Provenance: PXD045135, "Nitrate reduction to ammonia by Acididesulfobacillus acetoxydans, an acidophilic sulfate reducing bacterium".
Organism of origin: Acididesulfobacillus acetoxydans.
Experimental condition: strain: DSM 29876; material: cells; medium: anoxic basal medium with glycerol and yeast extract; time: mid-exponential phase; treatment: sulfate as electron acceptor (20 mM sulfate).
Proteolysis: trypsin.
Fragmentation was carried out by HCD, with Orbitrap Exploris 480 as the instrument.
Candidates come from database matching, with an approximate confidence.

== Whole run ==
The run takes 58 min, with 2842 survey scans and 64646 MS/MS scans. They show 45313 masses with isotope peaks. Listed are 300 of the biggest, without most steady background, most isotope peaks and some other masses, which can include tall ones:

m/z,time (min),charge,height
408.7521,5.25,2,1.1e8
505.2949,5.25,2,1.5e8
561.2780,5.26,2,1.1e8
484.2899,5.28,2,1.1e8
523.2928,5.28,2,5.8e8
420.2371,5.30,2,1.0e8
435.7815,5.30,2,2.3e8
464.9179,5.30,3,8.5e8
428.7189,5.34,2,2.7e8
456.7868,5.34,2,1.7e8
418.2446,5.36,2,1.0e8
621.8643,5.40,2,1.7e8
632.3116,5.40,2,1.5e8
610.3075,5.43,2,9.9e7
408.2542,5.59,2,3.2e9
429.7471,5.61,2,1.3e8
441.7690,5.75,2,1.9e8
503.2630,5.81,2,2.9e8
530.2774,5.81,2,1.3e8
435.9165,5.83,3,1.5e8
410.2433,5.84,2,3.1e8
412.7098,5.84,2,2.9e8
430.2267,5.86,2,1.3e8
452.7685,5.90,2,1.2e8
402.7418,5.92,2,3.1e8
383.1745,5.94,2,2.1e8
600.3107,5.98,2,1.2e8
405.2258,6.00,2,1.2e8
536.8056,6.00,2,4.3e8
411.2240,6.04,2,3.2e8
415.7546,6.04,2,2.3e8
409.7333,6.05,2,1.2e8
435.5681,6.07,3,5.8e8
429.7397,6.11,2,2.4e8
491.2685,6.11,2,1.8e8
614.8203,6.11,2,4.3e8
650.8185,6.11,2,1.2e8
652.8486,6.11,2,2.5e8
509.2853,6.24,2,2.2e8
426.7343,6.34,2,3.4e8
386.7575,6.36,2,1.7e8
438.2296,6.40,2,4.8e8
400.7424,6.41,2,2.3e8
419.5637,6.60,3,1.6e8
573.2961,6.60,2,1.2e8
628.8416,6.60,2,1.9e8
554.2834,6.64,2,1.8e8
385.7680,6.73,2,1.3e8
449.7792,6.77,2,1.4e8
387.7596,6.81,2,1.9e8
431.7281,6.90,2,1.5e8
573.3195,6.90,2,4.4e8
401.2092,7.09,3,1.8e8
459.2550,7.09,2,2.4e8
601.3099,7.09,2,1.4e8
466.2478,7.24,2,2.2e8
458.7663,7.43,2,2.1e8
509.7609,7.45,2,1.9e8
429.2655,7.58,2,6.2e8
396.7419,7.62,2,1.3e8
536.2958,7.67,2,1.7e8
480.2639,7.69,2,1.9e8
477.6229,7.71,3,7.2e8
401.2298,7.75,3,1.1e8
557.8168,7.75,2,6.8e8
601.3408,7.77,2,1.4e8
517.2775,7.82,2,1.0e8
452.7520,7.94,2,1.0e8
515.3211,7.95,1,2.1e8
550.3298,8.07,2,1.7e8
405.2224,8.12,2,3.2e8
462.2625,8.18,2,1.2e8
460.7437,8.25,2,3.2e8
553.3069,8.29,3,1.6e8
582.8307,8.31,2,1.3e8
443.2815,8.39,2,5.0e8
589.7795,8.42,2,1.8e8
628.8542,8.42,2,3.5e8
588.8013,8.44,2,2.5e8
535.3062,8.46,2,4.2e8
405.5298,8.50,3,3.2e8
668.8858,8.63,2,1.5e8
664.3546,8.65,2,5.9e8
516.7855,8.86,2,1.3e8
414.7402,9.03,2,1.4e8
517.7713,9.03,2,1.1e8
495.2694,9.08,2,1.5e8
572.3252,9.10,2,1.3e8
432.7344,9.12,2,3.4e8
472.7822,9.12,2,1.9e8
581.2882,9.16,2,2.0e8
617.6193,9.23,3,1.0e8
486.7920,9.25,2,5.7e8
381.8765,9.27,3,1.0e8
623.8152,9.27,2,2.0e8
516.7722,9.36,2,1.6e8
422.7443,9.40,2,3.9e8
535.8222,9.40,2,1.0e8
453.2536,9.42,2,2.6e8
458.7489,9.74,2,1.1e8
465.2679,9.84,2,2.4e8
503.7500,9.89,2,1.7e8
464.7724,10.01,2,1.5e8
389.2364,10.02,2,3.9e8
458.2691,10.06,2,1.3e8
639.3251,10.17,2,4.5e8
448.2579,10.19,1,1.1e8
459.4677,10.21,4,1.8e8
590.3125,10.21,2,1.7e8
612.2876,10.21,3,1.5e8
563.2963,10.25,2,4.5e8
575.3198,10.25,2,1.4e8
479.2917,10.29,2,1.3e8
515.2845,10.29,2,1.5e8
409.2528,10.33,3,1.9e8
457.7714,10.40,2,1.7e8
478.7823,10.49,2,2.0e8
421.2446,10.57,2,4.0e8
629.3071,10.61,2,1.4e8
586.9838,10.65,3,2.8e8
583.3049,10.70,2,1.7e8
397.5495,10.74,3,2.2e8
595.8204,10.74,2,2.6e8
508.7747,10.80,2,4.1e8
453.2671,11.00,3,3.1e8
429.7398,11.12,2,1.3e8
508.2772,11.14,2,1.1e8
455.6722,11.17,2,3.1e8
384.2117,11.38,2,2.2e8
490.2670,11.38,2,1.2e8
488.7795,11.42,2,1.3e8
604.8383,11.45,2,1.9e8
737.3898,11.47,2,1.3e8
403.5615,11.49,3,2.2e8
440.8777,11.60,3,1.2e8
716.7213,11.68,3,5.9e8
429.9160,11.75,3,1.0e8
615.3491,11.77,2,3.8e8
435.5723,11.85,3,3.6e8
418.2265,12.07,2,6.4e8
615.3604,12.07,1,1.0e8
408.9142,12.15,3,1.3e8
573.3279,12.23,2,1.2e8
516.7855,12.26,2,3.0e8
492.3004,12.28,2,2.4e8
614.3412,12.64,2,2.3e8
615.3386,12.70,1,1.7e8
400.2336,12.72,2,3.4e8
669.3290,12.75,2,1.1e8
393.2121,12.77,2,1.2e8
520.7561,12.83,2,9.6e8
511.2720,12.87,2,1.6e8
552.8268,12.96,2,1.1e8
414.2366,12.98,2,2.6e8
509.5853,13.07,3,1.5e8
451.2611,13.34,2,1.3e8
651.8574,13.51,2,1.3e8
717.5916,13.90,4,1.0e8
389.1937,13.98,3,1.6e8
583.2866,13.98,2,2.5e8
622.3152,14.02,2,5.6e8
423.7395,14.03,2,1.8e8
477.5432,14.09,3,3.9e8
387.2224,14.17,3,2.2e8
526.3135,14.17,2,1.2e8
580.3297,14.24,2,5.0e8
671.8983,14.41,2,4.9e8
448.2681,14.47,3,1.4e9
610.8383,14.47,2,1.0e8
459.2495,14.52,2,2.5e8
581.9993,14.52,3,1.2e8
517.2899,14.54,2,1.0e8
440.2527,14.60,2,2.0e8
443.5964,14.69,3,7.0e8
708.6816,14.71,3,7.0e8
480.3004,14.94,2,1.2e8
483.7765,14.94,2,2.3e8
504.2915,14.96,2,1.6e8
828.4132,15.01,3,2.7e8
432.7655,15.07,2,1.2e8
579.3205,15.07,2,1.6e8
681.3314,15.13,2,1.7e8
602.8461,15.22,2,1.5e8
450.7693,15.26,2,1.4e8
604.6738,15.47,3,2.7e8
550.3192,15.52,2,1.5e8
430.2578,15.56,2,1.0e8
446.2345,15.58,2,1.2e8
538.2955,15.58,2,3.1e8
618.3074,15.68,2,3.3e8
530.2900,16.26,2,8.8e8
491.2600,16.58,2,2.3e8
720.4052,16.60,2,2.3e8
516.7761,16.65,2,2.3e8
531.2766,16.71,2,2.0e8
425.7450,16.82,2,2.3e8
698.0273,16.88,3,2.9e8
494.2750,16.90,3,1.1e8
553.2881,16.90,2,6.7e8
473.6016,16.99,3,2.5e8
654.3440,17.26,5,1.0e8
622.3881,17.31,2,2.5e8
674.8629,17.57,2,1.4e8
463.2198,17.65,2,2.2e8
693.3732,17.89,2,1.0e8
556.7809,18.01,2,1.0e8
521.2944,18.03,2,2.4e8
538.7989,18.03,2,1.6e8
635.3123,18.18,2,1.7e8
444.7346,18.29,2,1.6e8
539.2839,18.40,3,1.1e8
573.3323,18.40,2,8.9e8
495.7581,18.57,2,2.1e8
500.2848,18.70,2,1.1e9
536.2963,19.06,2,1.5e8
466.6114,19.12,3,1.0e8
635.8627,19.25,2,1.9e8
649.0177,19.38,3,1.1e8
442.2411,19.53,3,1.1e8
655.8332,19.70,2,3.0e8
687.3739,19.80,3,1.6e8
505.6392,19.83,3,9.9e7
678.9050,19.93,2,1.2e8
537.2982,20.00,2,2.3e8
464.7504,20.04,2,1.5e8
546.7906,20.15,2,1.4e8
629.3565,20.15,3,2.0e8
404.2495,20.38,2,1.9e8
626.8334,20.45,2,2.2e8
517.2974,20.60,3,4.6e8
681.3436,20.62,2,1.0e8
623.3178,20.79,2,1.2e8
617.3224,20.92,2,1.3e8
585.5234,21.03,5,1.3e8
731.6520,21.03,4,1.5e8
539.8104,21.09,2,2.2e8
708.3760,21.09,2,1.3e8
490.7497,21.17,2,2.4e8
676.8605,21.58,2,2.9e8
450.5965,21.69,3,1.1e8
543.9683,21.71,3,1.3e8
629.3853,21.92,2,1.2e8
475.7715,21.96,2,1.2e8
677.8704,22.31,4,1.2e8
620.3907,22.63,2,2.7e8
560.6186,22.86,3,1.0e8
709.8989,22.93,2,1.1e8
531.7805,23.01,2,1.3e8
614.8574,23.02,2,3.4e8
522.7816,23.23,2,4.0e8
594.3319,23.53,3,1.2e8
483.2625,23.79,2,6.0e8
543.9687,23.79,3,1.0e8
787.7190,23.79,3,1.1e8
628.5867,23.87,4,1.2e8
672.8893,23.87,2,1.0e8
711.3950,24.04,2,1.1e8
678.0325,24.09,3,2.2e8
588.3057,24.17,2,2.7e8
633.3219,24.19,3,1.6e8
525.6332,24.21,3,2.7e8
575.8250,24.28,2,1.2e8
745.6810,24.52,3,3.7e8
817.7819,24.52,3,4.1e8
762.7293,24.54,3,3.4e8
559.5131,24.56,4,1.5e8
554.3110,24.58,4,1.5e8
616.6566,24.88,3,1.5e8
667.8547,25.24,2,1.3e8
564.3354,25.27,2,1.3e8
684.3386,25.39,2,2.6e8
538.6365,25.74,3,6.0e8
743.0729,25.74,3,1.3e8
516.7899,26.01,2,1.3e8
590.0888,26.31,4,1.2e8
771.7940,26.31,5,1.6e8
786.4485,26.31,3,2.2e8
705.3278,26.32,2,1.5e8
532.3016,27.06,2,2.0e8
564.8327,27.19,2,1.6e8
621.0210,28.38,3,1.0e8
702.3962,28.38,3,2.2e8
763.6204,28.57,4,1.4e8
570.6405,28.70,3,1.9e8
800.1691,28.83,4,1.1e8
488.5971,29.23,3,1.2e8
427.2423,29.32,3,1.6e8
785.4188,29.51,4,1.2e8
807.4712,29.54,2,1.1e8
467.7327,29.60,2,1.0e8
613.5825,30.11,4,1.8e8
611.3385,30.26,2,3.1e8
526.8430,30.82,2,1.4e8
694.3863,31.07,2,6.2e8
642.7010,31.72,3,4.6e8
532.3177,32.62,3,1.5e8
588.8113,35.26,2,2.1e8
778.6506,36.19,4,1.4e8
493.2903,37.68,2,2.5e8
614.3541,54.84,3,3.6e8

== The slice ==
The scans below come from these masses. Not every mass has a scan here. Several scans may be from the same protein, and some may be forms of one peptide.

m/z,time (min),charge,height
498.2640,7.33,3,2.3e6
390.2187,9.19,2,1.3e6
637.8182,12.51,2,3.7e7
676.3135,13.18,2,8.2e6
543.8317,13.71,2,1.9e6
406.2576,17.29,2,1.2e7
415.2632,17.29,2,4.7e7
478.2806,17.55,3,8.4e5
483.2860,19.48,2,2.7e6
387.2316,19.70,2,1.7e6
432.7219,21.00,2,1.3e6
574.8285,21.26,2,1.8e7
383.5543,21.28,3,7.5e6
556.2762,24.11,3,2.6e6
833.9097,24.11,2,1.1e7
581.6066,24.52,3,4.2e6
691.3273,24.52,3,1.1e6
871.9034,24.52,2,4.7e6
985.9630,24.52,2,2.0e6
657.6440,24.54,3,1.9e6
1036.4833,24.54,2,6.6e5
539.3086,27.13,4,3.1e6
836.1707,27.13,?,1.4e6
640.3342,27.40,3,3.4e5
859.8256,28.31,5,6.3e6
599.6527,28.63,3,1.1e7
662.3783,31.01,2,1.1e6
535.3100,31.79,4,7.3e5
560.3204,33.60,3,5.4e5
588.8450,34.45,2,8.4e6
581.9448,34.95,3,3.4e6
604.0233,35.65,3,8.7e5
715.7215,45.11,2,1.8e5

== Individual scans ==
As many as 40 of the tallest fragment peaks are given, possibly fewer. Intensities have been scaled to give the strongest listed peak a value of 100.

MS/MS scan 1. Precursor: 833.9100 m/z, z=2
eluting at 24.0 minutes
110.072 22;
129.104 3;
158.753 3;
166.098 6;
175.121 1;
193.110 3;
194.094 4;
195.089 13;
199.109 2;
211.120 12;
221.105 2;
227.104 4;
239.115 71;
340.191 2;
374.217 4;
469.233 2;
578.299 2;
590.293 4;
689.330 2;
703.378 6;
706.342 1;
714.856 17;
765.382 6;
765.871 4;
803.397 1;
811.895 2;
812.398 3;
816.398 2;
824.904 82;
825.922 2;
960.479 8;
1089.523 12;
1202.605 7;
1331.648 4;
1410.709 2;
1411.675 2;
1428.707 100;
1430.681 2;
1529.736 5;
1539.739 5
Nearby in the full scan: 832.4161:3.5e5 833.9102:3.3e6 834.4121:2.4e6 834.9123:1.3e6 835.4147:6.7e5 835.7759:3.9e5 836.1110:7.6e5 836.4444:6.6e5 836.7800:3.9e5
Peaks accounted for:
110.07	H immonium
175.12	y1
199.11	int TP
211.12	a2
221.11	b2-H2O
227.10	int PE
239.12	b2
340.19	int PEI
374.22	y4
469.23	int PEIE
578.30	b5
590.29	y6
689.33	b6-H2O
703.38	y7
706.34	y13-NH3++
714.86	y13++
765.38	y14++
824.90	parent-H2O++
960.48	y9
1089.52	y10
1202.61	y11
1331.65	y12
1411.68	y13-NH3
1428.71	y13
ID: HTPEIEQELSEAAGR (confidence 99%)
Protein: N-acetyl-gamma-glutamyl-phosphate reductase (argC, A0A8S0Y235)

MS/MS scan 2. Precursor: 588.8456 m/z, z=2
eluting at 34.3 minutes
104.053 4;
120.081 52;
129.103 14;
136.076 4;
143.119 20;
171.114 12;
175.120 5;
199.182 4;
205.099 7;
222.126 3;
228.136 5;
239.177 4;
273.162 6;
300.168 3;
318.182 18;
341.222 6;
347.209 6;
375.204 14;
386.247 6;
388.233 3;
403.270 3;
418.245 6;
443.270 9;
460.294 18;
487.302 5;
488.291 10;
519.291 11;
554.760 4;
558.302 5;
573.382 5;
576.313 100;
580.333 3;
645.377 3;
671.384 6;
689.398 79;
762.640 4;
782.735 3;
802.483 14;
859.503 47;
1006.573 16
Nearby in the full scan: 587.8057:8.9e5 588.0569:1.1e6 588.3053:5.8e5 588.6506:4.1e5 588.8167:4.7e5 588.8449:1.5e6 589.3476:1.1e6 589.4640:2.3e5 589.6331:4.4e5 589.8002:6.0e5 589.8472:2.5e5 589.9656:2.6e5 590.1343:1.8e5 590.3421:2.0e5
Peaks accounted for:
120.08	F immonium
143.12	a2
171.11	b2
175.12	y1
205.10	int FG
318.18	b3
341.22	int GLLG
347.21	a4
375.20	b4
418.25	y4
460.29	a5
488.29	b5
519.29	y5
558.30	y6-H2O
576.31	y6
580.33	parent-NH3++
671.38	y7-H2O
689.40	y7
802.48	y8
859.50	y9
1006.57	y10
ID: GLFGLLGTTAAR (confidence 99%)
Protein: RNA-binding protein KhpB (khpB, A0A8S0W1S5)

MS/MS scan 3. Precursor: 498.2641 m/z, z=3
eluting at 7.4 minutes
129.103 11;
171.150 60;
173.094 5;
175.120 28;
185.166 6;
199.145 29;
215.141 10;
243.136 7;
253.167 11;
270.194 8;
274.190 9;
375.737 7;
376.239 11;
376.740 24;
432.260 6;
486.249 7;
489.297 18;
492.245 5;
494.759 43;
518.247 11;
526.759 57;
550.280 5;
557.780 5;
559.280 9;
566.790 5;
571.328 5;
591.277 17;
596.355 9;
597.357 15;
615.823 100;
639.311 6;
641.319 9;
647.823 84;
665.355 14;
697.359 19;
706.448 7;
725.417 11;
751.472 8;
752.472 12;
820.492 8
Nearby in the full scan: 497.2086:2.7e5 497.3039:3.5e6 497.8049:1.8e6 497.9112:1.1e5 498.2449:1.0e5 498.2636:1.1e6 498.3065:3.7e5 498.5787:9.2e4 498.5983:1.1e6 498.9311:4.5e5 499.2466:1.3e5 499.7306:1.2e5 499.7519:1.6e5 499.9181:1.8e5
Peaks accounted for:
171.15	a2
175.12	y1
199.15	b2
215.14	int LE-CO
243.14	int LE
494.76	y8-CH4SO++
518.25	y8-NH3++
526.76	y8++
559.28	y9-CH4SO++
591.28	y9++
615.82	y10-CH4SO++
639.31	y10-NH3++
647.82	y10++
665.36	y11-CH4SO++
697.36	y11++
ID: VVLEPM[Oxidation]NPHERR (confidence 90%)
Protein: RNA-binding protein KhpB (khpB, A0A8S0W1S5)

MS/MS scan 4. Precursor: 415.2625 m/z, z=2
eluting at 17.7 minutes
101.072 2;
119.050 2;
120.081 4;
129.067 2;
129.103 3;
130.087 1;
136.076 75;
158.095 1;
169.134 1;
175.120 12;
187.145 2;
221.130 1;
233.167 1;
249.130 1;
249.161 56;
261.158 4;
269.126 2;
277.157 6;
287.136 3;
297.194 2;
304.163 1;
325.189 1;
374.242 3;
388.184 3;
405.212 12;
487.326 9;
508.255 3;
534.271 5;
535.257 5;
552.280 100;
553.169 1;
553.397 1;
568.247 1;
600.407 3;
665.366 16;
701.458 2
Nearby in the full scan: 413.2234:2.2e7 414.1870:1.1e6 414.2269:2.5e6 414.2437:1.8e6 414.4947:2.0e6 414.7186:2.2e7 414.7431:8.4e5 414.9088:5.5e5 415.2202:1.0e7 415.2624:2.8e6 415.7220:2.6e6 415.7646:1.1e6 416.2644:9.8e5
Peaks accounted for:
101.07	a2
129.07	b2
129.10	y1-H2O
130.09	y1-NH3
261.16	y3
325.19	b4-H2O
374.24	y4
487.33	y5
600.41	y6
701.46	y7
ID: GATILLGGK (confidence 90%)
Protein: Sulfite reductase (NADPH) (DEACI_0668, A0A8S0W6P1)

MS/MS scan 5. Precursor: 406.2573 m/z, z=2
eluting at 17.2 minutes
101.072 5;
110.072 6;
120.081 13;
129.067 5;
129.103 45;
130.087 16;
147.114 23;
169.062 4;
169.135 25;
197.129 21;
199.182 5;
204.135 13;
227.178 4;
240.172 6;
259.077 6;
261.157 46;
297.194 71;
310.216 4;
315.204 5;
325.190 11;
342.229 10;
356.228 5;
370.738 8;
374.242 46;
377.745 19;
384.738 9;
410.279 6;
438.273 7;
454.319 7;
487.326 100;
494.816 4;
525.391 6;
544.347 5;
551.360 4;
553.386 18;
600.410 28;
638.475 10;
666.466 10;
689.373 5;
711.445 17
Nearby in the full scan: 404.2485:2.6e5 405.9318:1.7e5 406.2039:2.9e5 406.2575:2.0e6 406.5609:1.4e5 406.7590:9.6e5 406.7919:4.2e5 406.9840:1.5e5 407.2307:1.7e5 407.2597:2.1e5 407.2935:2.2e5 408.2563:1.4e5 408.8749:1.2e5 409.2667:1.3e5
Compared with scan 4, the neutral mass is about 18.01 Da lighter. Shared peaks include scan 4's b2, y3, y4, y5 and y6.
Peaks accounted for:
101.07	a2
129.07	b2
129.10	y1-H2O
130.09	y1-NH3
147.11	y1
169.14	int T[Dehydrated]I-CO
197.13	int T[Dehydrated]I
199.18	int IL-CO
204.14	y2
227.18	int IL
261.16	y3
297.19	a4
310.22	int T[Dehydrated]IL
325.19	b4
342.23	y7++
374.24	y4
377.75	y8++
410.28	a5
438.27	b5
487.33	y5
551.36	b6
600.41	y6
ID: GAT[Dehydrated]ILLGGK (confidence 90%)
Protein: Sulfite reductase (NADPH) (DEACI_0668, A0A8S0W6P1)

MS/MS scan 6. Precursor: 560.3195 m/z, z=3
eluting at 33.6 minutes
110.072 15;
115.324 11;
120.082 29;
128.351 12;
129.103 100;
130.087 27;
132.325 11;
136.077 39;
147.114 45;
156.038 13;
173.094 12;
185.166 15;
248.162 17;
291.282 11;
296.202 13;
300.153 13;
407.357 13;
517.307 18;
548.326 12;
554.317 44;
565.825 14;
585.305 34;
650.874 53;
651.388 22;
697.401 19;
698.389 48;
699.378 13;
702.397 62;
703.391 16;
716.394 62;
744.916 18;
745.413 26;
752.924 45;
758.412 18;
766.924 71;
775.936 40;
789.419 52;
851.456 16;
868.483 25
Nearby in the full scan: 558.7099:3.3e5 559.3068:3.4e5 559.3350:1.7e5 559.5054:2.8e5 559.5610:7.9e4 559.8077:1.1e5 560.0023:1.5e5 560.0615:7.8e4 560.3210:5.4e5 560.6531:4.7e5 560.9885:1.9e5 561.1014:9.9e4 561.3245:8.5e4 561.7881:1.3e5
Peaks accounted for:
129.10	y1-H2O
130.09	y1-NH3
136.08	Y immonium
147.11	y1
248.16	y2
517.31	y13+++
554.32	parent-H2O+++
565.83	b9++
585.31	b5
650.87	b11++
697.40	y12++
698.39	b6
716.39	b12++
758.41	b13-NH3++
766.92	b13++
851.46	y7-NH3
868.48	y7
ID: ERLGELIYRLGMTK (confidence 99%)
Protein: Sulfite reductase (NADPH) (DEACI_0668, A0A8S0W6P1)

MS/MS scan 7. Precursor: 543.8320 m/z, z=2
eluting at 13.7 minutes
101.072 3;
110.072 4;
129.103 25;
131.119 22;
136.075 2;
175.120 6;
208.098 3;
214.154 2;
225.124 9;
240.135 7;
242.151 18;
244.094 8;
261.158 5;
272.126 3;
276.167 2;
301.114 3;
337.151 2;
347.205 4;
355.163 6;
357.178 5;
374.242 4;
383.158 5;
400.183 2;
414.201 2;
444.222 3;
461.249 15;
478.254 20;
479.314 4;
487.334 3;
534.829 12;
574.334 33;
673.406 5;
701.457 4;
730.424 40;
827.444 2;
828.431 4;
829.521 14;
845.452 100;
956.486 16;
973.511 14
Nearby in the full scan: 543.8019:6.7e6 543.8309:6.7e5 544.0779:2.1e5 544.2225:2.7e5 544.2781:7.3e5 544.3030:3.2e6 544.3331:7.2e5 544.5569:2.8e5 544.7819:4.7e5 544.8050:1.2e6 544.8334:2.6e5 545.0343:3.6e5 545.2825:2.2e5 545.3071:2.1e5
Compared with scan 4, the neutral mass is about 257.14 Da heavier. Recurring here: scan 4's y3, y4, y5 and y7.
Peaks accounted for:
129.10	y1-H2O
240.14	b2-H2O
261.16	y3
374.24	y4
479.31	y10++
487.33	y5
534.83	parent-H2O++
701.46	y7
829.52	y9
ID: EKGATILLGGK (confidence 90%)
Protein: Sulfite reductase (NADPH) (DEACI_0668, A0A8S0W6P1)
Likely interfering peptide: IQDGVLNATR (2+, m/z 543.80): y1 175.12, b2 242.15, y2 276.17, y3 347.21, b3 357.18, b4 414.20, y4 461.25, y5 574.33, y6 673.41, y7 730.42, y8 845.45, y9 973.51

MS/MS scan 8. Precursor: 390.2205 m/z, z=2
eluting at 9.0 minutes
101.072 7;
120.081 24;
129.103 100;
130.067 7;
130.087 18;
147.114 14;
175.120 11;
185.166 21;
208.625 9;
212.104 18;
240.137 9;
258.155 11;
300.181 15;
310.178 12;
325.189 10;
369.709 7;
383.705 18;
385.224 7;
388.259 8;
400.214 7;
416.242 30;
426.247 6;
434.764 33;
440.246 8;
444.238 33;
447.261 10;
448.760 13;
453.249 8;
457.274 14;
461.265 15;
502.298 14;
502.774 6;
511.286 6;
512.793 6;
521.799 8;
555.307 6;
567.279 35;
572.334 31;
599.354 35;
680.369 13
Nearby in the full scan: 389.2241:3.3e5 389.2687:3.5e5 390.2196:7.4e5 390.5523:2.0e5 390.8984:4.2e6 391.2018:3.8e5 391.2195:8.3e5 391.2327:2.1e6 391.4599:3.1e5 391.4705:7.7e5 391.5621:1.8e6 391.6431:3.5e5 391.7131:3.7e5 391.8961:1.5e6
Peaks accounted for:
129.10	y1-H2O
130.09	y1-NH3
147.11	y1
185.17	a2
310.18	y2
567.28	y5
680.37	y6
ID: VLAGEYK (confidence 95%)
Protein: NAD kinase (nadK, A0A8S0X609)
Likely interfering peptide: RTWKPNLQK (3+, m/z 390.90): b2 258.16, y3 388.26, b3 444.24, y4 502.30, b4 572.33, y5 599.35

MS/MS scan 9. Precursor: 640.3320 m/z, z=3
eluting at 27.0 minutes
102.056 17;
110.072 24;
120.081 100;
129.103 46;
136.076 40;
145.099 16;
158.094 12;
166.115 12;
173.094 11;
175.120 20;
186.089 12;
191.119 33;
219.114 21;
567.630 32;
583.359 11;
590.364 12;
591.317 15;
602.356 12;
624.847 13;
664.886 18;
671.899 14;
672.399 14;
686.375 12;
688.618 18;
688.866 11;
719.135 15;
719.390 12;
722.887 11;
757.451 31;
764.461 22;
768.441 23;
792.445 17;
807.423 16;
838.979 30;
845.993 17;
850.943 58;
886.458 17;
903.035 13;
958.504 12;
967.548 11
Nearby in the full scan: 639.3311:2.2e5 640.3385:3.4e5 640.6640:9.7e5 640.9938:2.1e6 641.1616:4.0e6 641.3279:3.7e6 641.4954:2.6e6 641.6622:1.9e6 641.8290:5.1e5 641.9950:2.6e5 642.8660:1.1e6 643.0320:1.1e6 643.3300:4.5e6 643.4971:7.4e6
Peaks accounted for:
110.07	H immonium
120.08	F immonium
158.09	y1-NH3
166.12	y2++
175.12	y1
191.12	a2
219.11	b2
567.63	y15+++
624.85	y10++
807.42	y14++
850.94	y15++
886.46	y16++
ID: FASGGNHAFLQLMVDRR (confidence 90%)
Protein: N-acetyl-gamma-glutamyl-phosphate reductase (argC, A0A8S0Y235)

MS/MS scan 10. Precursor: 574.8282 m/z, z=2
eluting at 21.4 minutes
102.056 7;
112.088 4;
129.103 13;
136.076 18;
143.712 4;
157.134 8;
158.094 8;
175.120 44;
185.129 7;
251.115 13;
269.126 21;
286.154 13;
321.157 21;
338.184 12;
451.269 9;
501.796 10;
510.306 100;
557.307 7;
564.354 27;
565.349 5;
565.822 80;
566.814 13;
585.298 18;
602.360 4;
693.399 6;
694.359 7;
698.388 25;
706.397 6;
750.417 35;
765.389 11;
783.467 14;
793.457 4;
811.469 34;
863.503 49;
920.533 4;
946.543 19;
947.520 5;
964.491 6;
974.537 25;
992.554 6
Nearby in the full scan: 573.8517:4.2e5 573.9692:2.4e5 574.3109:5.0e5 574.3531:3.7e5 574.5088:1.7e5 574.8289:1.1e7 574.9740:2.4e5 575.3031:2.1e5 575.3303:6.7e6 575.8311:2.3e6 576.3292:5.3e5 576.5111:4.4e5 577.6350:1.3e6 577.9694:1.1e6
Compared with scan 6, this peptide measures about 530.29 Da lighter. Shared peaks include that scan's b5 and b6. Moved by the same mass: that scan's y7 to 338.18 (y2 here).
Peaks accounted for:
102.06	a1
112.09	R-NH3 immonium
136.08	Y immonium
158.09	y1-NH3
175.12	y1
269.13	b2-NH3
286.15	b2
321.16	y2-NH3
338.18	y2
451.27	y3
501.80	y8-NH3++
510.31	y8++
557.31	a5
564.35	y4
565.82	parent-H2O++
585.30	b5
693.40	y5
698.39	b6
750.42	y6
793.46	b7-H2O
811.47	b7
863.50	y7
946.54	a8
974.54	b8
ID: ERLGELIYR (confidence 99%)
Protein: Sulfite reductase (NADPH) (DEACI_0668, A0A8S0W6P1)

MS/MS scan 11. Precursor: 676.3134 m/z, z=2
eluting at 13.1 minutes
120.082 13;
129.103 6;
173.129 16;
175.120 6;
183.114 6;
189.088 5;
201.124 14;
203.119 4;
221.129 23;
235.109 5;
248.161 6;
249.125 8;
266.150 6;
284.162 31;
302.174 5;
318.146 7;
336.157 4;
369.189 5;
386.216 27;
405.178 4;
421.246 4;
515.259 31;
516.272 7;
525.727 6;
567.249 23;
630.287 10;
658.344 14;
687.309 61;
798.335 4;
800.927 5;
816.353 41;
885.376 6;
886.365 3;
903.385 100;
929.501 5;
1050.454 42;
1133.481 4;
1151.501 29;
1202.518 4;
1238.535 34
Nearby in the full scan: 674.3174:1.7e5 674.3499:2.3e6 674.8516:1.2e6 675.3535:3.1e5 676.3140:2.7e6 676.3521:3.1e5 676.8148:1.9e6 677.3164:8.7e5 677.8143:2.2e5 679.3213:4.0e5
Peaks accounted for:
120.08	F immonium
173.13	a2
175.12	y1
183.11	b2-H2O
189.09	int ST
201.12	b2
221.13	int TF-CO
235.11	int FS
249.13	int TF
284.16	b3-H2O
302.17	b3
318.15	int STF-H2O
336.16	int STF
369.19	y3-NH3
386.22	y3
515.26	y4
525.73	y9++
567.25	y10-H2O++
630.29	y5
687.31	y6
798.34	y7-H2O
816.35	y7
885.38	y8-H2O
886.37	y8-NH3
903.39	y8
1050.45	y9
1133.48	y10-H2O
1151.50	y10
1238.54	y11
ID: ISTFSEGDEPNR (confidence 99%)
Protein: RNA-binding protein KhpB (khpB, A0A8S0W1S5)

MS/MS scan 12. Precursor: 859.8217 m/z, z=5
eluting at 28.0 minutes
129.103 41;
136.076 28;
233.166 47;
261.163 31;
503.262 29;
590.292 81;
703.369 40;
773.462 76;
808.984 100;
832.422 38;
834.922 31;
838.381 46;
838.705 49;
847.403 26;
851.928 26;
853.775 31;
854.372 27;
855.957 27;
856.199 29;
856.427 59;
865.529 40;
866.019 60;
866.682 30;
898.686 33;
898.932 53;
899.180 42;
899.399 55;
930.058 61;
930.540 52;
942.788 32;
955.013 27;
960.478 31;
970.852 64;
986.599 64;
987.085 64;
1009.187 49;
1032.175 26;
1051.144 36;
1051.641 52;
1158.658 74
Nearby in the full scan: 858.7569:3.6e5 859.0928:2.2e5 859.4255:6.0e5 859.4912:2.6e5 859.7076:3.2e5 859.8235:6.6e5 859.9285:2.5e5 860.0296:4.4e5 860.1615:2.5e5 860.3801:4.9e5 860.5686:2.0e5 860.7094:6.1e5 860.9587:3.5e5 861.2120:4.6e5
Peaks accounted for:
136.08	Y immonium
503.26	y5
590.29	y6
703.37	y7
832.42	y8
960.48	y9
1032.18	y27+++
ID: GASLGTHFSEVNENFKPYGVAEHRHTPEIEQELSEAAGR at M+1 (confidence 45%); alternatively GASLGTHFSEVN[Deamidated]ENFKPYGVAEHRHTPEIEQELSEAAGR (confidence 5%); alternatively GASLGTHFSEVNEN[Deamidated]FKPYGVAEHRHTPEIEQELSEAAGR (confidence 5%)
A deamidated peptide is hard to tell from a heavier isotope of the unmodified one.
Protein: N-acetyl-gamma-glutamyl-phosphate reductase (argC, A0A8S0Y235), if the peptide is right

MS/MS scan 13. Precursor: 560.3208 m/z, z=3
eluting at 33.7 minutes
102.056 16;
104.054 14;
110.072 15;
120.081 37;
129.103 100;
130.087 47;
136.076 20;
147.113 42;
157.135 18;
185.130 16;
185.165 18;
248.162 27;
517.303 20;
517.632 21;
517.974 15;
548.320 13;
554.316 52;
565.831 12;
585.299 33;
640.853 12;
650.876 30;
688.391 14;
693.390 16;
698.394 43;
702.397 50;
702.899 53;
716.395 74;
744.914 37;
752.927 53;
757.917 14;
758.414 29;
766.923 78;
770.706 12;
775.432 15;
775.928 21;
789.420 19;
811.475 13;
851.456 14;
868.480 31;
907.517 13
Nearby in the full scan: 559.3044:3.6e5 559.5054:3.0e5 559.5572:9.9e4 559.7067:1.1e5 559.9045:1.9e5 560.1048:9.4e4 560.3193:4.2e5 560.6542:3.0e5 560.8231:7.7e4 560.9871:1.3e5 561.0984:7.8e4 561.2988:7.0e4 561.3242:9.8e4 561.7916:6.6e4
The same precursor as scan 6 and at about the same time. Shared peaks include scan 6's b9++, b11++, b12++, b13++, y1, y2, y7 and y13+++.
Peaks accounted for:
102.06	a1
104.05	M immonium
129.10	y1-H2O
130.09	y1-NH3
136.08	Y immonium
147.11	y1
248.16	y2
517.30	y13+++
554.32	parent-H2O+++
565.83	b9++
585.30	b5
640.85	y11++
650.88	b11++
688.39	y6-NH3
698.39	b6
716.40	b12++
757.92	b13-H2O++
758.41	b13-NH3++
766.92	b13++
775.43	y13++
775.93	y13++ isotope
811.48	b7
851.46	y7-NH3
868.48	y7
ID: ERLGELIYRLGMTK (confidence 99%)
Protein: Sulfite reductase (NADPH) (DEACI_0668, A0A8S0W6P1)

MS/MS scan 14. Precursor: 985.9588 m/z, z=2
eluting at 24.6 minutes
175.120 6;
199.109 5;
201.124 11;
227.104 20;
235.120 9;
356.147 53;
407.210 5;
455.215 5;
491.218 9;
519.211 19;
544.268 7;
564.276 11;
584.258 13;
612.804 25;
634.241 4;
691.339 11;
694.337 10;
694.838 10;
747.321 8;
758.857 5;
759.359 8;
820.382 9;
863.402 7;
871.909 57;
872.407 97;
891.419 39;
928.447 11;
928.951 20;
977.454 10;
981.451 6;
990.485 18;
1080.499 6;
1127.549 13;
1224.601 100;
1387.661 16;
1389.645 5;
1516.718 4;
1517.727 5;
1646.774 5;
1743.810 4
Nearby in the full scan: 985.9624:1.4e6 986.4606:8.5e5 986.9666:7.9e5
Peaks accounted for:
175.12	y1
199.11	int PE-CO
201.12	a2
227.10	int PE
235.12	int PH
356.15	int PEE
407.21	y3
455.22	b4
491.22	b8++
519.21	int PEEY
544.27	y4
564.28	y9++
584.26	b5
612.80	y10++
691.34	y5
694.34	y11++
694.84	y11++ isotope
747.32	b6
758.86	y12++
759.36	y12++ isotope
820.38	y6
863.40	y14-NH3++
871.91	y14++
872.41	y14++ isotope
891.42	y7
928.45	y15++
928.95	y15++ isotope
977.45	parent-NH3++
990.49	y8
1080.50	b9
1127.55	y9
1224.60	y10
1387.66	y11
1516.72	y12
1517.73	y12 isotope
ID: DLPEEYPHVAEFHTMR (confidence 99%)
Protein: Sulfite reductase (NADPH) (DEACI_0668, A0A8S0W6P1)

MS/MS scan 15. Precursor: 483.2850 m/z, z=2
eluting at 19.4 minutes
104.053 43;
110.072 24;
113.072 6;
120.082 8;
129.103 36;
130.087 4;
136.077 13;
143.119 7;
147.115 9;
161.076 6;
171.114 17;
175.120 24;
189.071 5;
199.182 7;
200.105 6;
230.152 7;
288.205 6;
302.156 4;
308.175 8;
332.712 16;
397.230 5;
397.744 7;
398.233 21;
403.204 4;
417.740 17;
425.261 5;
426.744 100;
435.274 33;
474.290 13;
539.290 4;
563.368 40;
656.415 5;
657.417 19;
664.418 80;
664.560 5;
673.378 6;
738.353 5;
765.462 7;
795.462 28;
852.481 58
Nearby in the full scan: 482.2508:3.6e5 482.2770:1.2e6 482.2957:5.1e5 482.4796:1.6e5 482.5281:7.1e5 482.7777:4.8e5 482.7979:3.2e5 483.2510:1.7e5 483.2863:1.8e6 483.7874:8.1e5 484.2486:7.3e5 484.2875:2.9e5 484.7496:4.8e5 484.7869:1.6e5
Peaks accounted for:
104.05	M immonium
120.08	F immonium
143.12	a2
161.08	int GM-CO
171.11	b2
175.12	y1
189.07	int GM
230.15	int TK
288.21	y2
302.16	b3
332.71	y5++
398.23	y6++
403.20	b4
417.74	y7-H2O++
426.74	y7++
435.27	y3
563.37	y4
664.42	y5
795.46	y6
852.48	y7
ID: LGMTKFLR (confidence 99%)
Protein: Sulfite reductase (NADPH) (DEACI_0668, A0A8S0W6P1)

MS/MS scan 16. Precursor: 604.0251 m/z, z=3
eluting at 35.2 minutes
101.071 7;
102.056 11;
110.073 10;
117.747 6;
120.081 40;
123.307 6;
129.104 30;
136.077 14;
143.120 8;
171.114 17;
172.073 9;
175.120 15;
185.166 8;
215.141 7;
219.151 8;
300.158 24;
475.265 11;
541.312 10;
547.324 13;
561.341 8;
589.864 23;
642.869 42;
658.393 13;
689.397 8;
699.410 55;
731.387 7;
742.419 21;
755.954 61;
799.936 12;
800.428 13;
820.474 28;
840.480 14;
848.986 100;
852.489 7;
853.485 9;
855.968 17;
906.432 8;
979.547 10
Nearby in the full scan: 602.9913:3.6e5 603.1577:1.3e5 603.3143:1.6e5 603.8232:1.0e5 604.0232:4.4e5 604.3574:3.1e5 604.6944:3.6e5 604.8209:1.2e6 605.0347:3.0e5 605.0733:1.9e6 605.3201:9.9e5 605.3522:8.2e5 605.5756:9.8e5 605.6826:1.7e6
Against scan 15, this peptide measures about 844.50 Da heavier. Recurring here: scan 15's b2, y1 and y7. Moved by the same mass, divided by the ion's charge: scan 15's y6++ to 820.47 (y13++ here), y7++ to 848.99 (y14++ here).
Peaks accounted for:
102.06	E immonium
120.08	F immonium
136.08	Y immonium
143.12	a2
171.11	b2
175.12	y1
300.16	b3
547.32	y13+++
561.34	y9++
642.87	y10++
689.40	b6
699.41	y11++
755.95	y12++
820.47	y13++
840.48	y14-NH3++
848.99	y14++
852.49	y7
ID: LGELIYRLGMTKFLR (confidence 99%)
Protein: Sulfite reductase (NADPH) (DEACI_0668, A0A8S0W6P1)

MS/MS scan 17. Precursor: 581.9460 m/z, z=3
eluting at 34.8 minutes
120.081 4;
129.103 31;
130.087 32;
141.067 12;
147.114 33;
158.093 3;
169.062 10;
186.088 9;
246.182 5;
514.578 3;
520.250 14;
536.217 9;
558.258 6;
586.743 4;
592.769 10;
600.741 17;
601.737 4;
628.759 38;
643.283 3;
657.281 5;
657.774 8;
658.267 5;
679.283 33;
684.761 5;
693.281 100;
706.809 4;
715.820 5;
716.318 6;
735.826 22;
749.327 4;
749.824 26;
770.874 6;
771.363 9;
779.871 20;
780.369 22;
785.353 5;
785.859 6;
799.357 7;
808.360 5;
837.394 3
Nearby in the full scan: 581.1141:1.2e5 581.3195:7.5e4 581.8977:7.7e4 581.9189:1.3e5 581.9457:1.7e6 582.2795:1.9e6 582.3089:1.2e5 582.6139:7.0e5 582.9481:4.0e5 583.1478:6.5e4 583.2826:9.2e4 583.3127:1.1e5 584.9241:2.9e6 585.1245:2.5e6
Peaks accounted for:
120.08	F immonium
129.10	y1-H2O
130.09	y1-NH3
147.11	y1
158.09	a2
169.06	b2-NH3
186.09	b2
246.18	y2
520.25	y12+++
558.26	y13+++
770.87	y12-H2O++
771.36	y12-NH3++
779.87	y12++
780.37	y12++ isotope
ID: ANPYVFWPQDEIVK + a calcium ion in place of two protons (+37.947 Da) (site open) (confidence 35%)
Protein: Sulfite reductase (NADPH) (DEACI_0668, A0A8S0W6P1), if the peptide is right

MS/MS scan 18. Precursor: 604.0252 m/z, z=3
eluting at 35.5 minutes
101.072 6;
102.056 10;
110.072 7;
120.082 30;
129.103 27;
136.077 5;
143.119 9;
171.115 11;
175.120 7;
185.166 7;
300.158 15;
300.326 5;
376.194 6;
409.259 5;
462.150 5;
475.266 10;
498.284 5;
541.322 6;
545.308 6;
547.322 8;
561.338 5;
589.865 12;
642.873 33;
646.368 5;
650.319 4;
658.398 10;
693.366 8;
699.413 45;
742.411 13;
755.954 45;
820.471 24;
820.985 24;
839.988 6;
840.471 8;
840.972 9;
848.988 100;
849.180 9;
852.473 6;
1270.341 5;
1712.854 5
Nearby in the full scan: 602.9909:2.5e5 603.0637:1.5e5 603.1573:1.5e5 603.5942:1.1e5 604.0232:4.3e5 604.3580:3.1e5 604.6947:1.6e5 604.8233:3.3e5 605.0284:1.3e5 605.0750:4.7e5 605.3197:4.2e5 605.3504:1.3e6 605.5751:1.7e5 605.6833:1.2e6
Same precursor as scan 16 and at about the same time. Shared peaks include that scan's y7, y9++, y10++, y11++, y12++, y13++, y13+++ and y14++.
Peaks accounted for:
102.06	E immonium
120.08	F immonium
136.08	Y immonium
143.12	a2
171.12	b2
175.12	y1
300.16	b3
547.32	y13+++
561.34	y9++
642.87	y10++
699.41	y11++
755.95	y12++
820.47	y13++
839.99	y14-H2O++
840.47	y14-NH3++
840.97	y14-NH3++ isotope
848.99	y14++
852.47	y7
ID: LGELIYRLGMTKFLR (confidence 99%)
Protein: Sulfite reductase (NADPH) (DEACI_0668, A0A8S0W6P1)

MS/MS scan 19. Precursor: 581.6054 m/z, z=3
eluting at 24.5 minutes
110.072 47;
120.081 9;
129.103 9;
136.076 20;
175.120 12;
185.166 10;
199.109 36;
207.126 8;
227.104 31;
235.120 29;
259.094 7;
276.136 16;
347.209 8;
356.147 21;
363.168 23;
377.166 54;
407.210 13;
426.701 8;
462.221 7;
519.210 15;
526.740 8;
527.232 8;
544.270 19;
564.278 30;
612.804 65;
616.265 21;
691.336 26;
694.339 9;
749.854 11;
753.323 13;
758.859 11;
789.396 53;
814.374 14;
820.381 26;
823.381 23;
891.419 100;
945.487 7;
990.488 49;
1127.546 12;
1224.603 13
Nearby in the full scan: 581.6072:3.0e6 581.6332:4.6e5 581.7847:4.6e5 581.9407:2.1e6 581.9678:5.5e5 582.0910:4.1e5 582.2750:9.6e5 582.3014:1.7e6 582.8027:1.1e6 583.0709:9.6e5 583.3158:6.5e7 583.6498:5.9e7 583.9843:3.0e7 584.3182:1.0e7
Compared with scan 14, this peptide measures about 228.11 Da lighter. The two peak together, so the shorter may have broken off the longer in the ion source. Recurring here: scan 14's y7, y8, y9, y9++, y10, y10++, y11++ and y12++. Shifted by that mass, divided by the ion's charge: scan 14's b4 to 227.10 (b2 here), b5 to 356.15 (b3 here), b6 to 519.21 (b4 here), b8++ to 377.17 (b6++ here).
Peaks accounted for:
110.07	H immonium
120.08	F immonium
136.08	Y immonium
175.12	y1
199.11	a2
207.13	int PH-CO
227.10	b2
235.12	int PH
259.09	int EE
356.15	b3
377.17	b6++
407.21	y3
426.70	b7++
462.22	b8++
519.21	b4
526.74	b9++
527.23	int EYPH
544.27	y4
564.28	y9++
612.80	y10++
616.27	b5
691.34	y5
694.34	y11++
749.85	y12-H2O++
753.32	b6
758.86	y12++
814.37	y13-H2O++
820.38	y6
823.38	y13++
891.42	y7
990.49	y8
1127.55	y9
1224.60	y10
ID: PEEYPHVAEFHTMR (confidence 99%)
Protein: Sulfite reductase (NADPH) (DEACI_0668, A0A8S0W6P1)

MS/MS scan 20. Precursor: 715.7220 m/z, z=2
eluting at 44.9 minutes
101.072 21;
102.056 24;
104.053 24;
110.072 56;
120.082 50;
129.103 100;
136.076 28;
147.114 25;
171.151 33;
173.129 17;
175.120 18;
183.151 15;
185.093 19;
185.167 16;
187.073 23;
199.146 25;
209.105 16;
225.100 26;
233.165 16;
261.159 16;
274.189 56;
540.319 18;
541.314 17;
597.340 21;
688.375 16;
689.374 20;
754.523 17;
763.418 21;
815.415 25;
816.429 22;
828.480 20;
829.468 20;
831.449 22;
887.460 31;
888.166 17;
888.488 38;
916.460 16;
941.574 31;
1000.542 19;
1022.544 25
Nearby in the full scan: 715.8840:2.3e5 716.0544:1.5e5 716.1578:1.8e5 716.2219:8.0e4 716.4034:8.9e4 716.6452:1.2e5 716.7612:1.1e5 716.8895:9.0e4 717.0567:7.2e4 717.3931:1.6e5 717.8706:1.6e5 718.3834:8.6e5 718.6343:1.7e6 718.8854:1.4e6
Peaks accounted for: nothing assigned
ID: not identified

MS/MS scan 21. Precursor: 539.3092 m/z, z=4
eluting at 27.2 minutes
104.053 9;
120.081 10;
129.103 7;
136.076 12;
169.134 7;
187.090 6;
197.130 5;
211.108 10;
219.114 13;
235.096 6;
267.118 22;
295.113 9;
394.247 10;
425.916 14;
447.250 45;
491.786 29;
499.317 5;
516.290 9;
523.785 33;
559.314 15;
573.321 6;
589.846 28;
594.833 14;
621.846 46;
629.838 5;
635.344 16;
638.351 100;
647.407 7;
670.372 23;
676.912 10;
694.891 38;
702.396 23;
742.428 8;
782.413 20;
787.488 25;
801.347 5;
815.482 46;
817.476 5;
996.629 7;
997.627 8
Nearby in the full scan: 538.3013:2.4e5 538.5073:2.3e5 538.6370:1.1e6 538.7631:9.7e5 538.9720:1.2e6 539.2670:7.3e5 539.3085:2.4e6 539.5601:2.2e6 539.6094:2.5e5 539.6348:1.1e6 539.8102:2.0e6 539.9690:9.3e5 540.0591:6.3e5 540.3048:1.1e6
Peaks accounted for:
104.05	M immonium
120.08	F immonium
447.25	y11+++
491.79	y8-CH4SO++
523.79	y8++
573.32	y9++
589.85	y10-CH4SO++
621.85	y10++
670.37	y11++
702.40	b6
787.49	a7
815.48	b7
ID: FLREVGLPPVPQM[Oxidation]VFRPR (confidence 90%)
Protein: Sulfite reductase (NADPH) (DEACI_0668, A0A8S0W6P1)

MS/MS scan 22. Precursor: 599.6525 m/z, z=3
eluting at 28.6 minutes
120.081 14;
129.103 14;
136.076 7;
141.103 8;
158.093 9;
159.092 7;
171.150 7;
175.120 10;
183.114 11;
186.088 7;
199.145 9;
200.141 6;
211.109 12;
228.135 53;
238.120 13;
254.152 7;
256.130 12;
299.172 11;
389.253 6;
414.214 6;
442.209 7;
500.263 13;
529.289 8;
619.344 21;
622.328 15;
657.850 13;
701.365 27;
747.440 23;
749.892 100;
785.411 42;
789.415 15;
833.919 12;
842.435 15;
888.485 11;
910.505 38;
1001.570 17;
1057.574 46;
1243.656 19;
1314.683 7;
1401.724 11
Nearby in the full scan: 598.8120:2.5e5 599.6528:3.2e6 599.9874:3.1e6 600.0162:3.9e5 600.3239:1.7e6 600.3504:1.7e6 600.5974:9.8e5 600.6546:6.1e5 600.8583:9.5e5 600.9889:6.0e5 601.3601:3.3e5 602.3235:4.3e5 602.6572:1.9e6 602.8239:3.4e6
Peaks accounted for:
120.08	F immonium
136.08	Y immonium
158.09	y1-NH3
159.09	W immonium
175.12	y1
186.09	int NA
200.14	a2
211.11	b2-NH3
228.14	b2
238.12	int APS-H2O
256.13	int APS
299.17	b3
389.25	y3
442.21	int PSAW
500.26	y12+++
529.29	y8++
619.34	y5
622.33	y9++
657.85	y10++
701.37	y11++
747.44	y6
749.89	y12++
785.41	y13++
833.92	y14-NH3++
842.44	y14++
910.51	y7
1057.57	y8
1243.66	y9
1314.68	y10
1401.72	y11
ID: INAPSAWFYKTETLR (confidence 99%)
Protein: Sulfite reductase (NADPH) (DEACI_0668, A0A8S0W6P1)

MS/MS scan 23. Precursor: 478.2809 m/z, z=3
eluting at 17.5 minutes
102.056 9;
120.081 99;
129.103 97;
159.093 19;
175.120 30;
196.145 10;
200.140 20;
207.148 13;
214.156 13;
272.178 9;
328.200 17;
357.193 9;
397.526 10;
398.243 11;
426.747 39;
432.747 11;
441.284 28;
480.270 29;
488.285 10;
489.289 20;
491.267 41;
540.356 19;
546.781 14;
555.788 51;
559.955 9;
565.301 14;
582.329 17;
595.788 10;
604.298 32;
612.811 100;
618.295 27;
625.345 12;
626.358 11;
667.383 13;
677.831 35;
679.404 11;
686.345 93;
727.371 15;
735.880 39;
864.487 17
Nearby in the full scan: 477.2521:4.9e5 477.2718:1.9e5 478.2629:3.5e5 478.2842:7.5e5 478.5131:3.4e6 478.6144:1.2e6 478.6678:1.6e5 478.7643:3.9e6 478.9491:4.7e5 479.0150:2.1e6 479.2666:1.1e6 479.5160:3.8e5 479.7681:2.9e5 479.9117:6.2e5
Peaks accounted for:
129.10	a2
159.09	W immonium
175.12	y1
357.19	int GLW
432.75	y8++
480.27	y4
489.29	y9++
582.33	y10++
667.38	y12++
679.40	y6
864.49	y8
ID: VGLWINAAKPHAR (confidence 99%)
Protein: NAD kinase (nadK, A0A8S0X609)
Likely interfering peptide: AKQIVFNEEARHALER (4+, m/z 478.51): b2 200.14, b3 328.20, b4 441.28, y4 488.29, b5 540.36, y5 625.35

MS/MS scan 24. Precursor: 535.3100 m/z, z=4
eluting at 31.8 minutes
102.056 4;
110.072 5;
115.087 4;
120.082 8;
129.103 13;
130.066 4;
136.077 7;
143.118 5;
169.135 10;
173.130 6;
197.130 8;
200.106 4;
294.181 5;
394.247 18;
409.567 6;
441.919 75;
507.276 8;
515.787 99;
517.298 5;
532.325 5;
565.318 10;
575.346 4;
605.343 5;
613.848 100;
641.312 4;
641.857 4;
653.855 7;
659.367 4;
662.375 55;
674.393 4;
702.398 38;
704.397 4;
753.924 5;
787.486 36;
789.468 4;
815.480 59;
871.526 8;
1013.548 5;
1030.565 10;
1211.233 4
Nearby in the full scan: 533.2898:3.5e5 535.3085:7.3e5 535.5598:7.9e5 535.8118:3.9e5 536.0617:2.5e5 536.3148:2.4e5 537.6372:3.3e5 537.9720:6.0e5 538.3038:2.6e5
Against scan 21, this peptide measures about 16.00 Da lighter. The peaks in common include scan 21's b6 and b7. Moved by the same mass, divided by the ion's charge: that scan's y8++ to 515.79, y9++ to 565.32, y10++ to 613.85, y11++ to 662.38, y11+++ to 441.92.
Peaks accounted for:
102.06	E immonium
120.08	F immonium
169.14	int PV-CO
197.13	int PV
294.18	int PPV
409.57	y10+++
441.92	y11+++
507.28	y8-NH3++
515.79	y8++
565.32	y9++
575.35	y4
613.85	y10++
653.86	y11-NH3++
662.38	y11++
702.40	b6
787.49	a7
815.48	b7
1013.55	y8-NH3
1030.57	y8
ID: FLREVGLPPVPQMVFRPR (confidence 90%)
Protein: Sulfite reductase (NADPH) (DEACI_0668, A0A8S0W6P1)

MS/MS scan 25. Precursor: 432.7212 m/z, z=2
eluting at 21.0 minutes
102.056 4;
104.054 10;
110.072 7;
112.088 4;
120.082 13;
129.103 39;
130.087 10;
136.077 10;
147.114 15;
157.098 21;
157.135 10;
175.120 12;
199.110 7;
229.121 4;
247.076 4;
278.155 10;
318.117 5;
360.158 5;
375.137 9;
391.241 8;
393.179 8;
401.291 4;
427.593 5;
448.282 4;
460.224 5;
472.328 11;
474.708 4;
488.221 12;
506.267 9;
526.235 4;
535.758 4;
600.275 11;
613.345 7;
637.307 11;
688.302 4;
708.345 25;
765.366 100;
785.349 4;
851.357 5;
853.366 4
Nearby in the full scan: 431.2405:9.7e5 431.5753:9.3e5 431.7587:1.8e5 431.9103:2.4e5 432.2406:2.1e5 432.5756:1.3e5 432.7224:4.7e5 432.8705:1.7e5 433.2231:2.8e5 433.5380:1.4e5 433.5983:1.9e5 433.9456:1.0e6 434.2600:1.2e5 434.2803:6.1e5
Peaks accounted for:
104.05	M immonium
129.10	a2
130.09	y1-NH3
147.11	y1
157.10	b2
229.12	int DL
247.08	int MD
278.16	y2
360.16	int MDL
375.14	int GAMD
391.24	y3
506.27	y4
637.31	y5
708.35	y6
765.37	y7
ID: VGAMDLMK (confidence 99%)
Protein: Hut operon positive regulatory protein (DEACI_0873, A0A8S0WWE3)

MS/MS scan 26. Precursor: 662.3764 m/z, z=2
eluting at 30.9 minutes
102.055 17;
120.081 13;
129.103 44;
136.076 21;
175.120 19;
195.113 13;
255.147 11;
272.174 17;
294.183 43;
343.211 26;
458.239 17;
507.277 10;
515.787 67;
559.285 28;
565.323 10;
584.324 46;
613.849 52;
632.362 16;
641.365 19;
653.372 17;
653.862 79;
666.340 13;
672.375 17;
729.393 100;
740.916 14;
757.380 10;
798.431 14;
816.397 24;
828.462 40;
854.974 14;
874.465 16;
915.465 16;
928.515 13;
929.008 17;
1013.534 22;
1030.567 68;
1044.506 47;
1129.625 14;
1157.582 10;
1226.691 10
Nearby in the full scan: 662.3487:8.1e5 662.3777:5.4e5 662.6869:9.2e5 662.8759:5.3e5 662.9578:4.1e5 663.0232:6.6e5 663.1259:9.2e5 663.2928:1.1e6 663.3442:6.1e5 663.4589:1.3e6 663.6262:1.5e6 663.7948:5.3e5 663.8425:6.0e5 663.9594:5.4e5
Against scan 24, this peptide measures about 814.47 Da lighter. Shared peaks include that scan's y8, y8++, y9++ and y10++.
Peaks accounted for:
120.08	F immonium
175.12	y1
195.11	b2
255.15	y2-NH3
272.17	y2
294.18	b3
507.28	y8-NH3++
515.79	y8++
565.32	y9++
613.85	y10++
653.37	parent-H2O++
653.86	parent-NH3++
1013.53	y8-NH3
1030.57	y8
1226.69	y10
ID: PPVPQMVFRPR (confidence 99%)
Protein: Sulfite reductase (NADPH) (DEACI_0668, A0A8S0W6P1)

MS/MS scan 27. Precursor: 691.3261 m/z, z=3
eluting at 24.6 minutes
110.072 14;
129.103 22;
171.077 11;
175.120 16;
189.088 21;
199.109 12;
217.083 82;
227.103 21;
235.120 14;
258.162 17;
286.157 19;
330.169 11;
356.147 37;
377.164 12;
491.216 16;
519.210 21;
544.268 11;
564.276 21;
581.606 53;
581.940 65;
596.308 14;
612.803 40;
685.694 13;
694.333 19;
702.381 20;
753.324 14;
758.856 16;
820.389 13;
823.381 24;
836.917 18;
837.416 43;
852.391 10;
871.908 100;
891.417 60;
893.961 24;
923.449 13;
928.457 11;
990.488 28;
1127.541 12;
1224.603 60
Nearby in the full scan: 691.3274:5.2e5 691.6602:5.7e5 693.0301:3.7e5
Against scan 14, this peptide measures about 101.05 Da heavier. The two peak together, so the shorter may have broken off the longer in the ion source. Shared peaks include that scan's y9, y9++, y10, y10++, y11++, y12++, y14++ and y15++.
Peaks accounted for:
110.07	H immonium
175.12	y1
189.09	a2
199.11	int PE-CO
217.08	b2
227.10	int PE
235.12	int PH
330.17	b3
356.15	int PEE
519.21	int PEEY
544.27	y4
564.28	y9++
581.61	y14+++
581.94	y14+++ isotope
612.80	y10++
694.33	y11++
753.32	int PEEYPH
758.86	y12++
820.39	y6
823.38	y13++
871.91	y14++
891.42	y7
928.46	y15++
990.49	y8
1127.54	y9
1224.60	y10
ID: TDLPEEYPHVAEFHTMR (confidence 99%)
Protein: Sulfite reductase (NADPH) (DEACI_0668, A0A8S0W6P1)

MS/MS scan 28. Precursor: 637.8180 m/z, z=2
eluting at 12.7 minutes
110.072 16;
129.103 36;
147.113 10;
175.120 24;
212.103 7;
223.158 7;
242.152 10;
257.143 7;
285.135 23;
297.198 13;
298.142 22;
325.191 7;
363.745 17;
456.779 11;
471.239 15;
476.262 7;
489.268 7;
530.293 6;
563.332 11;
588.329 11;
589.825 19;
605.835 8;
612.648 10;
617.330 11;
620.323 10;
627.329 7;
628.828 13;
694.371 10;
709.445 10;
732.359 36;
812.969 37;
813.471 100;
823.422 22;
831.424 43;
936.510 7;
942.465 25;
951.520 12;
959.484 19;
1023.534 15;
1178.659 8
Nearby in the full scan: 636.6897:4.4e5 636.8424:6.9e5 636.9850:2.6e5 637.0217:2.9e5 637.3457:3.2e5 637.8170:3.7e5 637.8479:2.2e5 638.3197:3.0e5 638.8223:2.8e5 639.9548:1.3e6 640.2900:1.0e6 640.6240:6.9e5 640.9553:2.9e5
Peaks accounted for:
129.10	y1-H2O
147.11	y1
298.14	b3-H2O
471.24	y8-H2O++
489.27	y4
617.33	y5
732.36	y6
831.42	y7
942.47	y8-NH3
959.48	y8
ID: DSIQVDQDQVK (confidence 99%)
Protein: Sulfite reductase (NADPH) (DEACI_0668, A0A8S0W6P1)

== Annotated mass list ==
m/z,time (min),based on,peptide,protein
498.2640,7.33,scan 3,VVLEPM[Oxidation]NPHERR,khpB
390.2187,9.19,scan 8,VLAGEYK,nadK
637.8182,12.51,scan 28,DSIQVDQDQVK,Sulfite reductase (NADPH) (A0A8S0W6P1)
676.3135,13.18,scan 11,ISTFSEGDEPNR,khpB
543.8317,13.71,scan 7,EKGATILLGGK,Sulfite reductase (NADPH) (A0A8S0W6P1)
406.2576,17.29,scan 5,GAT[Dehydrated]ILLGGK,Sulfite reductase (NADPH) (A0A8S0W6P1)
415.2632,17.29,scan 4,GATILLGGK,Sulfite reductase (NADPH) (A0A8S0W6P1)
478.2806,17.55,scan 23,VGLWINAAKPHAR,nadK
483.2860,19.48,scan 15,LGMTKFLR,Sulfite reductase (NADPH) (A0A8S0W6P1)
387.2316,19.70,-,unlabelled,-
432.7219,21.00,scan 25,VGAMDLMK,Hut operon positive regulatory protein (A0A8S0WWE3)
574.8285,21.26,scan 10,ERLGELIYR,Sulfite reductase (NADPH) (A0A8S0W6P1)
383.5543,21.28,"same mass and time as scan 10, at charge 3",ERLGELIYR,Sulfite reductase (NADPH) (A0A8S0W6P1)
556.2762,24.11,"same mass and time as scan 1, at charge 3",HTPEIEQELSEAAGR,argC
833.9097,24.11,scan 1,HTPEIEQELSEAAGR,argC
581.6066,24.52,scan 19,PEEYPHVAEFHTMR,Sulfite reductase (NADPH) (A0A8S0W6P1)
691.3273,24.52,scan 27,TDLPEEYPHVAEFHTMR,Sulfite reductase (NADPH) (A0A8S0W6P1)
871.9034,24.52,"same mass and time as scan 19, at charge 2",PEEYPHVAEFHTMR,Sulfite reductase (NADPH) (A0A8S0W6P1)
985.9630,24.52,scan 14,DLPEEYPHVAEFHTMR,Sulfite reductase (NADPH) (A0A8S0W6P1)
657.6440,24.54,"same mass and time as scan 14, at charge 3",DLPEEYPHVAEFHTMR,Sulfite reductase (NADPH) (A0A8S0W6P1)
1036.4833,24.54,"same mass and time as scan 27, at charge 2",TDLPEEYPHVAEFHTMR,Sulfite reductase (NADPH) (A0A8S0W6P1)
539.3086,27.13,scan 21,FLREVGLPPVPQM[Oxidation]VFRPR,Sulfite reductase (NADPH) (A0A8S0W6P1)
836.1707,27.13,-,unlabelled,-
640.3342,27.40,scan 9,FASGGNHAFLQLMVDRR,argC
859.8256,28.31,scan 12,GASLGTHFSEVNENFKPYGVAEHRHTPEIEQELSEAAGR at M+1 (only a guess),"argC, if the peptide is right"
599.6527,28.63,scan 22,INAPSAWFYKTETLR,Sulfite reductase (NADPH) (A0A8S0W6P1)
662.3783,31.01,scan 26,PPVPQMVFRPR,Sulfite reductase (NADPH) (A0A8S0W6P1)
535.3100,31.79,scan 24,FLREVGLPPVPQMVFRPR,Sulfite reductase (NADPH) (A0A8S0W6P1)
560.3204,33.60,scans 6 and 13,ERLGELIYRLGMTK,Sulfite reductase (NADPH) (A0A8S0W6P1)
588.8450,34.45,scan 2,GLFGLLGTTAAR,khpB
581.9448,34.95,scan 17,ANPYVFWPQDEIVK with a calcium ion in place of two protons (+37.947 Da) (unlocalised) (only a guess),"Sulfite reductase (NADPH) (A0A8S0W6P1), if the peptide is right"
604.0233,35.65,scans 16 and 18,LGELIYRLGMTKFLR,Sulfite reductase (NADPH) (A0A8S0W6P1)
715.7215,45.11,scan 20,unlabelled,-

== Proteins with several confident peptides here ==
- Scans 1 and 9: 2 peptides of N-acetyl-gamma-glutamyl-phosphate reductase (argC, A0A8S0Y235). These scans cover residues 207-221 and 282-298 of its 342 residues. Scan 12 may belong here too.
- Scans 2, 3 and 11: 3 peptides of RNA-binding protein KhpB (khpB, A0A8S0W1S5). These scans cover residues 41-52, 165-176 and 188-199 of its 211 residues.
- Scans 4, 5, 6, 7, 10, 13, 14, 15, 16, 18, 19, 21, 22, 24, 26, 27 and 28: 13 peptides of Sulfite reductase (NADPH) (DEACI_0668, A0A8S0W6P1). These scans cover residues 72-103, 228-238, 295-305 and 350-381 of its 395 residues. Scan 17 may belong here too.
- Scans 8 and 23: 2 peptides of NAD kinase (nadK, A0A8S0X609). These scans cover residues 28-40 and 121-127 of its 294 residues.